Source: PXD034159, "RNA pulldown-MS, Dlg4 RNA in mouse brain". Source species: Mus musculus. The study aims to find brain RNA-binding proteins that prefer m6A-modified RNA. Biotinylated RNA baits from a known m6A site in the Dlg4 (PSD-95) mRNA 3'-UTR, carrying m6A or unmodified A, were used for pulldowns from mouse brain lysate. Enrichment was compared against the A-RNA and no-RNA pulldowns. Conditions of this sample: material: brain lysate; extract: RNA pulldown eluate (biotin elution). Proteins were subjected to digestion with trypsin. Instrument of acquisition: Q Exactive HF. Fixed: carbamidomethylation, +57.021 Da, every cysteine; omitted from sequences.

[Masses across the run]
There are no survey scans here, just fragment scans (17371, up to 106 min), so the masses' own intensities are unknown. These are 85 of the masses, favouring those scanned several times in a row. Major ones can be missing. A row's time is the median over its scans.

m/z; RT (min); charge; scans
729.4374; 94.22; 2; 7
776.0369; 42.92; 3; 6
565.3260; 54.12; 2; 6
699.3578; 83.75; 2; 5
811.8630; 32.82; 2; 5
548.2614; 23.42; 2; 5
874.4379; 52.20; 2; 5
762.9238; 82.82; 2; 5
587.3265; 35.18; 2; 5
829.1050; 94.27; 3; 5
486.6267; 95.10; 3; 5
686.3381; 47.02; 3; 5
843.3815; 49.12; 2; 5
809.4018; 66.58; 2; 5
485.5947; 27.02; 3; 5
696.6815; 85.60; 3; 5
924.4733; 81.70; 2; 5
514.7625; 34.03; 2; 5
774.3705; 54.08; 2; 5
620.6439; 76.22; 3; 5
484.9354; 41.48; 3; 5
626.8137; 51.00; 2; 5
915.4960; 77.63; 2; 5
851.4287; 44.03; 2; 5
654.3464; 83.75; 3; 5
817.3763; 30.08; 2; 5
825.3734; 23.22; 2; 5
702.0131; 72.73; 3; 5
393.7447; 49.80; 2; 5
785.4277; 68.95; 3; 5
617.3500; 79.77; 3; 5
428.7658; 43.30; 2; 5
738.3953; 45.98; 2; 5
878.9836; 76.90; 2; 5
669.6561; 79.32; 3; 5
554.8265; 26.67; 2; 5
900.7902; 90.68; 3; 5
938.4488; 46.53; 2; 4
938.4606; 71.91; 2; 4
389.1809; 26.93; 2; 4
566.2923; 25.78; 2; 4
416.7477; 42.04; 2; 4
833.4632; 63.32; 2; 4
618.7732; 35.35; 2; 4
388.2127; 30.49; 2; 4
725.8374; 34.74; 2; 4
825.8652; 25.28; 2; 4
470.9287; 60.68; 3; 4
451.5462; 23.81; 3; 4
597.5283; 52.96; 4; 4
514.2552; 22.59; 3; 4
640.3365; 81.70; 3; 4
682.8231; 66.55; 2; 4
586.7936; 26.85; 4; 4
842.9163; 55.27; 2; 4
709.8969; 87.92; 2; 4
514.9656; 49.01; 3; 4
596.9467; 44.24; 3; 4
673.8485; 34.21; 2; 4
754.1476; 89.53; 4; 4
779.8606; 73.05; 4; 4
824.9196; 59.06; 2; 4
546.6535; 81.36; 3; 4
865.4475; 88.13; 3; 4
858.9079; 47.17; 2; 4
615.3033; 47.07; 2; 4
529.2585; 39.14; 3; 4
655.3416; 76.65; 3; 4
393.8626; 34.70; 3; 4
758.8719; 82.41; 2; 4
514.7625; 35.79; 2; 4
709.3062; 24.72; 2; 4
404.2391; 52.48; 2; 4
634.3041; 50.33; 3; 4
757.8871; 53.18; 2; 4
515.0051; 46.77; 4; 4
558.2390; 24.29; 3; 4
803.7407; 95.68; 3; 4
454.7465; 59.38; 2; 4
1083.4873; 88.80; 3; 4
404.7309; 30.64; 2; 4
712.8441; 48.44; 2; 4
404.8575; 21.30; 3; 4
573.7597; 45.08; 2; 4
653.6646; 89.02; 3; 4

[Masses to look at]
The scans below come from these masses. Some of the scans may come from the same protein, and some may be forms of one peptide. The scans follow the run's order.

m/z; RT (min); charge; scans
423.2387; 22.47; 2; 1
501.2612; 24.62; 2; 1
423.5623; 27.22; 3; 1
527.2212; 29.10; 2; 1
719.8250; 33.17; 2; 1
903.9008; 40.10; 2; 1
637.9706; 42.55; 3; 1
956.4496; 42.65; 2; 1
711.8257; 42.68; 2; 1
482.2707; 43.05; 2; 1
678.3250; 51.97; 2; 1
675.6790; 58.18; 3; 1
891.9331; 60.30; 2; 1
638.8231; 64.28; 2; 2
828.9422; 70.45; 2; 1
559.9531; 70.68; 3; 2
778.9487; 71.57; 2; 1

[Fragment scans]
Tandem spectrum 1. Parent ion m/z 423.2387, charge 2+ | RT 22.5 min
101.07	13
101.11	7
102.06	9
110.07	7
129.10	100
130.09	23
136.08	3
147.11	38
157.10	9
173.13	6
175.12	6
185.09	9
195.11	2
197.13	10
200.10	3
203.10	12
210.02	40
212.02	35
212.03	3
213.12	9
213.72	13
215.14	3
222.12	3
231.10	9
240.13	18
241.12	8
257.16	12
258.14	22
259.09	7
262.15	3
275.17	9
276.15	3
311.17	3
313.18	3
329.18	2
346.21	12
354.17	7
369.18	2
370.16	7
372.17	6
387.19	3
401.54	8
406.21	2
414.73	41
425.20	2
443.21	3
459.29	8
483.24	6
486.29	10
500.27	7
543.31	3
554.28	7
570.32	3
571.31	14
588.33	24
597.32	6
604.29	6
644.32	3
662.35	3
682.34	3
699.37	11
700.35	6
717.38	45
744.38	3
Peak labels:
147.11 → y1 +K
275.17 → y3 +AG
346.21 → y4 +A
588.33 → y6 +LQ[Deamidated]
717.38 → y7 +E
258.14 → b2 +KE
500.27 → b4 +LQ[Deamidated]
571.31 → b5 +A
699.37 → b7 +AG
129.10 → y1-H2O
130.09 → y1-NH3
257.16 → y3-H2O
329.18 → y4-NH3
700.35 → y7-NH3
240.13 → b2-H2O
241.12 → b2-NH3
483.24 → b4-NH3
554.28 → b5-NH3
682.34 → b7-NH3
101.11 → a1
543.31 → a5
414.73 → p-NH3++
200.10 → AAG internal
354.17 → ELQ[Deamidated]-H2O internal
372.17 → ELQ[Deamidated] internal
443.21 → ELQ[Deamidated]A internal
102.06 → immonium E
Proposed sequence: KELQ[Deamidated]AAGK
Estimated confidence: about even, 50%
Runners-up: KEQ[Deamidated]LAAGK (about even, 50%)
From: Glucose-6-phosphate isomerase (Gpi, P06745), if the peptide is right

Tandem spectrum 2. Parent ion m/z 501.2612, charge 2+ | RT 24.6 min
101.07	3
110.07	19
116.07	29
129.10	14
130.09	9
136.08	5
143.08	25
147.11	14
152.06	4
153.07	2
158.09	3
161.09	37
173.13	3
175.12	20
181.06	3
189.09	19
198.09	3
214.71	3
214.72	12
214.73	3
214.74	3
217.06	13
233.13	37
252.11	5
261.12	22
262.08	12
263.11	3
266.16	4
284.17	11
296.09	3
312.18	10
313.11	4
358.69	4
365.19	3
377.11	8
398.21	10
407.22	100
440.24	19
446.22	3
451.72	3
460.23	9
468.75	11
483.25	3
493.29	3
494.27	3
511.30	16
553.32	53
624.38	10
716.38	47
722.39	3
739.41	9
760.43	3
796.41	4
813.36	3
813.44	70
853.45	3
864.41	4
Peak labels:
175.12 → y1 +R
312.18 → y2 +H
440.24 → y3 +Q
553.32 → y4 +L
716.38 → y5 +Y
358.69 → y5++
813.44 → y6 +P
407.22 → y6++
189.09 → b2 +ST
158.09 → y1-NH3
796.41 → y6-NH3
161.09 → a2
233.13 → PY-CO internal
261.12 → PY internal
101.07 → immonium Q
110.07 → immonium H
136.08 → immonium Y
Proposed sequence: STPYLQHR
Estimated confidence: almost certain, 99%
From: NCK-interacting protein with SH3 domain (Nckipsd, Q9ESJ4)
Probable second peptide in the scan: M[Oxidation]NDILNHK (2+), giving y1 147.11, b2 262.08, y2 284.17, b3 377.11, y3 398.21, y4 511.30, y5 624.38, y6 739.41, y7 853.45

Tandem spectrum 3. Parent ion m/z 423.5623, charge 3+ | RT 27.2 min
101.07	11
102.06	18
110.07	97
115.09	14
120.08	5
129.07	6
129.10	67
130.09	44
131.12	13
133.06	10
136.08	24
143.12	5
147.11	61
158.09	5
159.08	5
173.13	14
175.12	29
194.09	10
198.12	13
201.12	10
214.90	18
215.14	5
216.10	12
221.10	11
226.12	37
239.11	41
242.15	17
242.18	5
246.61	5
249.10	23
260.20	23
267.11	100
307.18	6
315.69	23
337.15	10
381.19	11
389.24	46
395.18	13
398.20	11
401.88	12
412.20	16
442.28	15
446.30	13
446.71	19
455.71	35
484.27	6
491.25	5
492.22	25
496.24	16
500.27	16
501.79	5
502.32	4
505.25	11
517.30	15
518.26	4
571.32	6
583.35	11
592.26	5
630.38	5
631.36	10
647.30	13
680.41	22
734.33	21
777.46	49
Peak labels:
147.11 → y1 +K
260.20 → y2 +L
446.30 → y4 +SV
583.35 → y5 +H
680.41 → y6 +P
777.46 → y7 +P
389.24 → y7++
501.79 → y9++ +PQ
267.11 → b2 +HE
492.22 → b4 +PQ
246.61 → b4++
412.20 → b7++ +PPH
455.71 → b8++ +S
505.25 → b9++ +V
129.10 → y1-H2O
130.09 → y1-NH3
242.18 → y2-H2O
215.14 → y4-NH3++
249.10 → b2-H2O
446.71 → b8-H2O++
496.24 → b9-H2O++
239.11 → a2
198.12 → PQ-CO internal
226.12 → PQ internal
631.36 → PPHSVL internal
101.07 → immonium Q
102.06 → immonium E
110.07 → immonium H
Proposed sequence: HEPQPPHSVLK
Estimated confidence: almost certain, 99%
From: NCK-interacting protein with SH3 domain (Nckipsd, Q9ESJ4)

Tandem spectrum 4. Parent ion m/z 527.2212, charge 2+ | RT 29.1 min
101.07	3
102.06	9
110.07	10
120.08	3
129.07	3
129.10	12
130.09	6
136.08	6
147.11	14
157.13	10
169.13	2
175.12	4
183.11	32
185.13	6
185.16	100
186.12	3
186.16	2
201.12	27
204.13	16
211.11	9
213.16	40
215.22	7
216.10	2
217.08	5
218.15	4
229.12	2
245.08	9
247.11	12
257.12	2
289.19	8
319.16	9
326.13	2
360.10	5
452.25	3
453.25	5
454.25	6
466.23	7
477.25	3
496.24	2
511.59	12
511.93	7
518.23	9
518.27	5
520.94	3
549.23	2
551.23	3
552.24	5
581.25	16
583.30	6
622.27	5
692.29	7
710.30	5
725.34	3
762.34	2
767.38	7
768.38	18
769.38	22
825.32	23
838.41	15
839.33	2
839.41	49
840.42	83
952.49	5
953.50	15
Peak labels:
147.11 → y1 +K
204.13 → y2 +G
319.16 → y3 +D
466.23 → y4 +F
581.25 → y5 +D
710.30 → y6 +E
825.32 → y7 +D
229.12 → b2 +EV
129.10 → y1-H2O
130.09 → y1-NH3
186.12 → y2-H2O
692.29 → y6-H2O
211.11 → b2-H2O
326.13 → b3-H2O
102.06 → a1
201.12 → a2
360.10 → DED internal
120.08 → immonium F
Proposed sequence: EVDEDFDGK
Estimated confidence: almost certain, 99%
From: EF-hand domain-containing protein D1 (Efhd1, Q9D4J1)

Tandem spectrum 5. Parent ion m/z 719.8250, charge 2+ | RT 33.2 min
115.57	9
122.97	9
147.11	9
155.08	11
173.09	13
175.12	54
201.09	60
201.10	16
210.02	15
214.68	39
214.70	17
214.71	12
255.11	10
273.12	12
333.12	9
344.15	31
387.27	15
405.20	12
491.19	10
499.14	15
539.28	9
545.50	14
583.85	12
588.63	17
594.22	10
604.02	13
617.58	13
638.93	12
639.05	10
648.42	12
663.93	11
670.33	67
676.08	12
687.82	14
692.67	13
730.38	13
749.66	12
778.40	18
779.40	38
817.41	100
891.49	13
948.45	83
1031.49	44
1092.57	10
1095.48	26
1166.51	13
Peak labels:
175.12 → y1 +R
387.27 → y3 +LV
730.38 → y6 +NND
817.41 → y7 +S
948.45 → y8 +M
1095.48 → y9 +M[Oxidation]
1166.51 → y10 +A
273.12 → b3 +ASN
344.15 → b4 +A
491.19 → b5 +M[Oxidation]
1031.49 → y9-CH4SO
255.11 → b3-H2O
687.82 → p-CH4SO++
333.12 → NAM[Oxidation] internal
Proposed sequence: ASNAM[Oxidation]MSNNDLVR
Estimated confidence: almost certain, 99%
From: Tropomodulin-1 (Tmod1, P49813)

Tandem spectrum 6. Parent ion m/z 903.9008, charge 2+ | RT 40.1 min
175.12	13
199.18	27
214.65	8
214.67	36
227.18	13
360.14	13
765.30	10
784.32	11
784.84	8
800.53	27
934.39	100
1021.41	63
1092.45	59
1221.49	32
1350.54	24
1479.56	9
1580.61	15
Peak labels:
175.12 → y1 +R
934.39 → y7
1021.41 → y8 +S
1092.45 → y9 +A
1221.49 → y10 +E
1350.54 → y11 +E
1479.56 → y12 +E
1580.61 → y13 +T
227.18 → b2 +IL
199.18 → a2
360.14 → TEE internal
Proposed sequence: ILTEEEASPQCQMDR
Estimated confidence: almost certain, 99%
From: NCK-interacting protein with SH3 domain (Nckipsd, Q9ESJ4)

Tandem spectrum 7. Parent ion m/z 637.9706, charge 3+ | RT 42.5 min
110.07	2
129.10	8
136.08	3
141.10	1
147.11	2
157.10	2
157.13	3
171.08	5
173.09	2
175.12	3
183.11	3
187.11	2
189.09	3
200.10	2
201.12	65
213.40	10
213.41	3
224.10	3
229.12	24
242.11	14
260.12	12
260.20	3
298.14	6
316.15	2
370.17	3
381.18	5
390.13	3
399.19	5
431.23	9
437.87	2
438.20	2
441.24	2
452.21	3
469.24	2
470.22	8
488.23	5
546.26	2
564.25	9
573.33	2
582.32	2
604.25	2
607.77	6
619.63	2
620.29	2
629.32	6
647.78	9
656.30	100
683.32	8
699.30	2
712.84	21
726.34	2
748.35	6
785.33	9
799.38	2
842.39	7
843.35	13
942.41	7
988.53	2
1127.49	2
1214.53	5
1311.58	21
Peak labels:
175.12 → y1 +R
431.23 → y3 +QQ
546.26 → y4 +D
683.32 → y5 +H
843.35 → y6 +C
942.41 → y7 +V
1127.49 → y9 +GQ
564.25 → y9++
1214.53 → y10 +S
607.77 → y10++
1311.58 → y11 +P
656.30 → y11++
712.84 → y12++ +L
748.35 → y13++ +A
842.39 → y15++ +ST
229.12 → b2 +DL
316.15 → b3 +S
488.23 → b5 +TA
647.78 → y11-NH3++
298.14 → b3-H2O
399.19 → b4-H2O
470.22 → b5-H2O
201.12 → a2
171.08 → ST-H2O internal
173.09 → TA internal
189.09 → ST internal
224.10 → PSG-H2O internal
242.11 → PSG internal
260.12 → STA internal
370.17 → PSGQ internal
469.24 → PSGQV internal
110.07 → immonium H
Proposed sequence: DLSTALPSGQVCHDQQR
Estimated confidence: almost certain, 99%
From: NCK-interacting protein with SH3 domain (Nckipsd, Q9ESJ4)

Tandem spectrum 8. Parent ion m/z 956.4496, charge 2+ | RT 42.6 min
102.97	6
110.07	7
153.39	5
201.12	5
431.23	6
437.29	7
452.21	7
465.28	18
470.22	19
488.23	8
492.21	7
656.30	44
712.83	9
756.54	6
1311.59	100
The same neutral mass as scan 7, in a different charge state and at about the same time. Recurring here: that scan's b5, y3, y11, y11++ and y12++.
Peak labels:
431.23 → y3 +QQR
1311.59 → y11
656.30 → y11++
712.83 → y12++ +L
488.23 → b5
470.22 → b5-H2O
201.12 → a2
110.07 → immonium H
Proposed sequence: DLSTALPSGQVCHDQQR
Estimated confidence: about even, 60%
Runners-up: another sequence or form (about even, 40%)
From: NCK-interacting protein with SH3 domain (Nckipsd, Q9ESJ4), if the peptide is right

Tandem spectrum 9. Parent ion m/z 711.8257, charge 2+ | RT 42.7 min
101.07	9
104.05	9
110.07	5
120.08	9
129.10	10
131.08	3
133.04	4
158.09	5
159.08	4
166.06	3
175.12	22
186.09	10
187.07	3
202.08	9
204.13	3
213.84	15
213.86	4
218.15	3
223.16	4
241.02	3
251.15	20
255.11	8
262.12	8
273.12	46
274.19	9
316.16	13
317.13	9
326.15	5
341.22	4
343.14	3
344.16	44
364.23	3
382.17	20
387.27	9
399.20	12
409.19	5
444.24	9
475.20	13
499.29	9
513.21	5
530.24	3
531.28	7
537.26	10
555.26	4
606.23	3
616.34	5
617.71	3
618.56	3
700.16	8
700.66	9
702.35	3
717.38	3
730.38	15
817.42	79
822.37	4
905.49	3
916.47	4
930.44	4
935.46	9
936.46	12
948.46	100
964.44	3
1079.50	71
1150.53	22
Relative to scan 5, the neutral mass is about 16.00 Da lighter. The peaks in common include that scan's b3, b4, y1, y3, y6, y7 and y8. Shifted by that mass: scan 5's b5 to 475.20, y9 to 1079.50, y10 to 1150.53.
Peak labels:
175.12 → y1 +R
274.19 → y2 +V
387.27 → y3 +L
616.34 → y5 +ND
730.38 → y6 +N
817.42 → y7 +S
948.46 → y8 +M
1079.50 → y9 +M
1150.53 → y10 +A
159.08 → b2 +AS
273.12 → b3 +N
344.16 → b4 +A
475.20 → b5 +M
606.23 → b6 +M
158.09 → y1-NH3
930.44 → y8-H2O
255.11 → b3-H2O
326.15 → b4-H2O
131.08 → a2
316.16 → a4
186.09 → NA internal
202.08 → SN internal
317.13 → NAM internal
104.05 → immonium M
Proposed sequence: ASNAMMSNNDLVR
Estimated confidence: almost certain, 99%
From: Tropomodulin-1 (Tmod1, P49813)
Probable second peptide in the scan: LSCFAQSVSPAEK (2+), giving y4 444.24, y5 531.28, y7 717.38, y9 916.47

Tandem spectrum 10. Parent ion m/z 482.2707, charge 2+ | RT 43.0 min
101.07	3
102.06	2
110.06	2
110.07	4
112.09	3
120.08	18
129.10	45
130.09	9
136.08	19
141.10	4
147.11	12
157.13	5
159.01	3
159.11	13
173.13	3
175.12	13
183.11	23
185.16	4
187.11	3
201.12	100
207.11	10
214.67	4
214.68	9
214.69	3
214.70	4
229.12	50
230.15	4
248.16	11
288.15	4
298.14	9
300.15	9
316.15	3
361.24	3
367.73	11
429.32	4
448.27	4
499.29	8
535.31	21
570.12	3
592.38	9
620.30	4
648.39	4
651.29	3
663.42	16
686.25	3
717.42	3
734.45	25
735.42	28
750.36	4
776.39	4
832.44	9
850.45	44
Peak labels:
147.11 → y1 +K
248.16 → y2 +T
361.24 → y3 +L
448.27 → y4 +S
535.31 → y5 +S
648.39 → y6 +I
735.42 → y7 +S
850.45 → y8 +D
229.12 → b2 +ID
316.15 → b3 +S
129.10 → y1-H2O
130.09 → y1-NH3
230.15 → y2-H2O
832.44 → y8-H2O
298.14 → b3-H2O
201.12 → a2
288.15 → a3
Proposed sequence: IDSISSLTK
Estimated confidence: almost certain, 99%
From: Reticulon-3 (Rtn3, Q9ES97)

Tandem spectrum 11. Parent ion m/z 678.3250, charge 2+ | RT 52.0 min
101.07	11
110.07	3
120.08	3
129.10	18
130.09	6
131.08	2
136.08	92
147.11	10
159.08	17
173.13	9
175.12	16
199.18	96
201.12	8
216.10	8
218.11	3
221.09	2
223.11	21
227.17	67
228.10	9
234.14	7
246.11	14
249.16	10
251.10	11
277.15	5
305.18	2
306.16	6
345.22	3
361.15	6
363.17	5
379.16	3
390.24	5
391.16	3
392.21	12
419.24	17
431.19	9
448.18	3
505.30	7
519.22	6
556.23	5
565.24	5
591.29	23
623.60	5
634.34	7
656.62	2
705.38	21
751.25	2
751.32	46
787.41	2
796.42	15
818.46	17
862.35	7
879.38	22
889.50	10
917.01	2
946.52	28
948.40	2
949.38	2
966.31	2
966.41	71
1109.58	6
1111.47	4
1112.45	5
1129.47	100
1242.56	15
Peak labels:
175.12 → y1 +R
306.16 → y2 +M
419.24 → y3 +L
591.29 → y5 +GD
751.32 → y6 +C
879.38 → y7 +Q
966.41 → y8 +S
1129.47 → y9 +Y
565.24 → y9++
1242.56 → y10 +L
227.17 → b2 +IL
390.24 → b3 +Y
862.35 → y7-NH3
431.19 → y7-H2O++
948.40 → y8-H2O
949.38 → y8-NH3
1111.47 → y9-H2O
1112.45 → y9-NH3
556.23 → y9-H2O++
199.18 → a2
216.10 → SQ internal
223.11 → YS-CO internal
249.16 → LY-CO internal
251.10 → YS internal
277.15 → LY internal
361.15 → YSQ-H2O internal
379.16 → YSQ internal
101.07 → immonium Q
136.08 → immonium Y
Proposed sequence: ILYSQCGDLMR
Estimated confidence: almost certain, 99%
From: Myosin light chain 6B (Myl6b, Q8CI43)

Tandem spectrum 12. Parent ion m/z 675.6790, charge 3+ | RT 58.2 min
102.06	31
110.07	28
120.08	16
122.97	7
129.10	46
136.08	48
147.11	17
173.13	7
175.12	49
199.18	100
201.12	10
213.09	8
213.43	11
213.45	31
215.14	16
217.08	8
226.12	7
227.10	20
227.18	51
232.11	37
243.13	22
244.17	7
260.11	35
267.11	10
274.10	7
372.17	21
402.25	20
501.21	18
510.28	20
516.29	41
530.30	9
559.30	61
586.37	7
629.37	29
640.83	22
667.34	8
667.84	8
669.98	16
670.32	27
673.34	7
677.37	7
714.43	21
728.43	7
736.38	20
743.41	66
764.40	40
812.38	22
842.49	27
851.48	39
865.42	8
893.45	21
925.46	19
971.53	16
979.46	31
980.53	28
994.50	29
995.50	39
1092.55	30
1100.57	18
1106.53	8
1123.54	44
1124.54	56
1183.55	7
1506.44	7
Peak labels:
175.12 → y1 +R
402.25 → y3 +NI
516.29 → y4 +N
629.37 → y5 +L
743.41 → y6 +N
842.49 → y7 +V
971.53 → y8 +E
1100.57 → y9 +E
812.38 → b7
925.46 → b8 +L
1183.55 → b10 +EE
102.06 → immonium E
Proposed sequence: IKNN[Deamidated]DPELEEVNLNNIR
Estimated confidence: about even, 50%
Runners-up: IKN[Deamidated]NDPELEEVNLNNIR (about even, 45%)
From: Tropomodulin-1 (Tmod1, P49813)

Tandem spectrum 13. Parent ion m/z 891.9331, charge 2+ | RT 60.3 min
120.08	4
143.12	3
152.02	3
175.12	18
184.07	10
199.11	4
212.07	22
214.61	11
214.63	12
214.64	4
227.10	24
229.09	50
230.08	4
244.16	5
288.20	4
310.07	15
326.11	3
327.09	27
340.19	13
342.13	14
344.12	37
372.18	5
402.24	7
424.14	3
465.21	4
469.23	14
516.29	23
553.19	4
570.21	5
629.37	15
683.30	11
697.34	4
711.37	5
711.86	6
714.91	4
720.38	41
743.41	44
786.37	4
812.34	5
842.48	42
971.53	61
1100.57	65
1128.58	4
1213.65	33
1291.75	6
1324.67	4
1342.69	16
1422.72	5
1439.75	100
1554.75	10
Peak labels:
175.12 → y1 +R
288.20 → y2 +I
402.24 → y3 +N
516.29 → y4 +N
629.37 → y5 +L
743.41 → y6 +N
842.48 → y7 +V
971.53 → y8 +E
1100.57 → y9 +E
1213.65 → y10 +L
1342.69 → y11 +E
1439.75 → y12 +P
720.38 → y12++
229.09 → b2 +NN
344.12 → b3 +D
570.21 → b5 +PE
683.30 → b6 +L
812.34 → b7 +E
1324.67 → y11-H2O
1422.72 → y12-NH3
711.37 → y12-H2O++
711.86 → y12-NH3++
212.07 → b2-NH3
326.11 → b3-H2O
327.09 → b3-NH3
424.14 → b4-NH3
553.19 → b5-NH3
199.11 → PE-CO internal
227.10 → PE internal
230.08 → ND internal
340.19 → PEL internal
342.13 → DPE internal
372.18 → ELE internal
469.23 → PELE internal
697.34 → PELEEV internal
Proposed sequence: NNDPELEEVNLNNIR
Estimated confidence: almost certain, 99%
From: Tropomodulin-1 (Tmod1, P49813)

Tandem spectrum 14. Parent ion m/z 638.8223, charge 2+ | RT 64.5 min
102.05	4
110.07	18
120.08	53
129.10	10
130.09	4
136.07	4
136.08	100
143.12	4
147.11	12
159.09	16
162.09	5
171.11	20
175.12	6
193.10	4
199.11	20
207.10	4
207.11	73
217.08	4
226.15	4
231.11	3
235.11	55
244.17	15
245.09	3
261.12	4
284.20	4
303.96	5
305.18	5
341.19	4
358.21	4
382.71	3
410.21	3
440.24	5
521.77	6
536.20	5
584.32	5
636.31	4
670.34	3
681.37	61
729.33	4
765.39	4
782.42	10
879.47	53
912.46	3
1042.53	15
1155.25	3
Peak labels:
147.11 → y1 +K
244.17 → y2 +P
584.32 → y5 +GPW
681.37 → y6 +P
341.19 → y6++
782.42 → y7 +T
879.47 → y8 +P
440.24 → y8++
1042.53 → y9 +Y
521.77 → y9++
235.11 → b2 +SF
129.10 → y1-H2O
130.09 → y1-NH3
226.15 → y2-H2O
765.39 → y7-NH3
382.71 → y7-H2O++
207.11 → a2
171.11 → PT-CO internal
199.11 → PT internal
261.12 → YP internal
636.31 → PTPGPW internal
120.08 → immonium F
136.08 → immonium Y
159.09 → immonium W
Proposed sequence: SFYPTPGPWPK
Estimated confidence: almost certain, 99%
From: Microtubule cross-linking factor 3 (Mtcl3, Q6NZL0)

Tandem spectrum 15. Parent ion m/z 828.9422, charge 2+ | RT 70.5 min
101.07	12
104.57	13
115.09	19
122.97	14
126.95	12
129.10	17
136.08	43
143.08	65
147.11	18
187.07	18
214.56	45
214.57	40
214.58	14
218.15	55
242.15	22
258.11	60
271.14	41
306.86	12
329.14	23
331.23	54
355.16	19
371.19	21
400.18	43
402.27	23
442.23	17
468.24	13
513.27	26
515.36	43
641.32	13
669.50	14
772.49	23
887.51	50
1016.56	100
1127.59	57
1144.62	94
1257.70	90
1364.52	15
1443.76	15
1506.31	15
Peak labels:
147.11 → y1 +K
218.15 → y2 +A
331.23 → y3 +L
402.27 → y4 +A
515.36 → y5 +L
772.49 → y8 +SGL
887.51 → y9 +D
1016.56 → y10 +E
1144.62 → y11 +Q
1257.70 → y12 +L
1443.76 → y14 +GE
143.08 → b2 +AA
271.14 → b4 +AG
400.18 → b5 +E
513.27 → b6 +L
641.32 → b7 +Q
129.10 → y1-H2O
1127.59 → y11-NH3
115.09 → a2
187.07 → GE internal
242.15 → LQ internal
258.11 → QE internal
329.14 → AAGE internal
371.19 → ELQ internal
101.07 → immonium Q
Proposed sequence: AAAGELQEDSGLLALAK
Estimated confidence: almost certain, 99%
From: EF-hand domain-containing protein D1 (Efhd1, Q9D4J1)

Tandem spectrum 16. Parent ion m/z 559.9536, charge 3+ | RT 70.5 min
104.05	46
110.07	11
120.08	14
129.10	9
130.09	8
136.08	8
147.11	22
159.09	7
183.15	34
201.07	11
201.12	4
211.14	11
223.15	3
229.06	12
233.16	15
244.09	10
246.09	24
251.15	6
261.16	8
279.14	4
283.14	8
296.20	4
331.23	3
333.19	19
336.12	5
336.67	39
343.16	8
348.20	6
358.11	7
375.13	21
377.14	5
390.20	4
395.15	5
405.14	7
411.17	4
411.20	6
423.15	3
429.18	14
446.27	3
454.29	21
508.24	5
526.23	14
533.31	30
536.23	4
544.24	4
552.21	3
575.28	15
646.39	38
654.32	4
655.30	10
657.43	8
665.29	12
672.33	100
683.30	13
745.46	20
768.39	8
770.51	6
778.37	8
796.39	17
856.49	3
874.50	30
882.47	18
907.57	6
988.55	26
Peak labels: -
Proposed sequence: not identified
Seems to contain ions of: MNEVISLWK (2+), giving y1 147.11, b2 246.09, y2 333.19, b3 375.13, y3 446.27, y4 533.31, y5 646.39, y6 745.46, y7 874.50, y8 988.55

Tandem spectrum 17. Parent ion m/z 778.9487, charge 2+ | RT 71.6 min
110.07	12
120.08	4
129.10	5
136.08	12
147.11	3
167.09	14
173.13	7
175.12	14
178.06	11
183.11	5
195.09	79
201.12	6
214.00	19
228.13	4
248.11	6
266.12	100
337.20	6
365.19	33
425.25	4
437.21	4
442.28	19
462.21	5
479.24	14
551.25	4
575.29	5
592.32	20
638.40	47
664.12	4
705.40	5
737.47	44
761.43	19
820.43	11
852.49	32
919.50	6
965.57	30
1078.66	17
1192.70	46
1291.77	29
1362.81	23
Peak labels:
175.12 → y1 +R
442.28 → y4 +PVA
638.40 → y6 +PV
737.47 → y7 +V
852.49 → y8 +D
965.57 → y9 +L
1078.66 → y10 +L
1192.70 → y11 +N
1291.77 → y12 +V
1362.81 → y13 +A
195.09 → b2 +GH
266.12 → b3 +A
365.19 → b4 +V
479.24 → b5 +N
592.32 → b6 +L
705.40 → b7 +L
820.43 → b8 +D
919.50 → b9 +V
425.25 → y4-NH3
248.11 → b3-H2O
462.21 → b5-NH3
575.29 → b6-NH3
167.09 → a2
337.20 → a4
228.13 → NL internal
110.07 → immonium H
Proposed sequence: GHAVNLLDVPVPVAR
Estimated confidence: almost certain, 99%
From: Dynamin-1-like protein (Dnm1l, Q8K1M6)

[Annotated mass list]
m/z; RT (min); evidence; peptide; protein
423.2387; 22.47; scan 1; KELQ[Deamidated]AAGK (only a guess); Gpi, if the peptide is right
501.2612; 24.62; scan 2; STPYLQHR; Nckipsd
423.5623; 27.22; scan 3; HEPQPPHSVLK; Nckipsd
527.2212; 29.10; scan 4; EVDEDFDGK; Efhd1
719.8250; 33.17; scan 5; ASNAM[Oxidation]MSNNDLVR; Tmod1
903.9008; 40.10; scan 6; ILTEEEASPQCQMDR; Nckipsd
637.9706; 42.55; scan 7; DLSTALPSGQVCHDQQR; Nckipsd
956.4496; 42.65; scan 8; DLSTALPSGQVCHDQQR (uncertain); Nckipsd, if the peptide is right
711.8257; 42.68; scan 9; ASNAMMSNNDLVR; Tmod1
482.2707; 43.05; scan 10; IDSISSLTK; Rtn3
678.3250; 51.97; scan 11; ILYSQCGDLMR; Myl6b
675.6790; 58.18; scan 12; IKNN[Deamidated]DPELEEVNLNNIR (site uncertain); Tmod1
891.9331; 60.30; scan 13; NNDPELEEVNLNNIR; Tmod1
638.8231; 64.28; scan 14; SFYPTPGPWPK; Mtcl3
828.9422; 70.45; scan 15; AAAGELQEDSGLLALAK; Efhd1
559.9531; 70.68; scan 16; unassigned; -
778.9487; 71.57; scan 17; GHAVNLLDVPVPVAR; Dnm1l

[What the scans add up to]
- Scans 2, 3, 6 and 7: 4 peptides of NCK-interacting protein with SH3 domain (Nckipsd, Q9ESJ4). These scans cover residues 357-373, 598-608, 662-669 and 682-696 of its 714 residues. Scan 8 may belong here too.
- Scans 4 and 15: 2 peptides of EF-hand domain-containing protein D1 (Efhd1, Q9D4J1). These scans cover residues 138-146 and 159-175 of its 240 residues.
- Scans 5, 9, 12 and 13: 3 peptides of Tropomodulin-1 (Tmod1, P49813). These scans cover residues 190-206 and 328-340 of its 359 residues.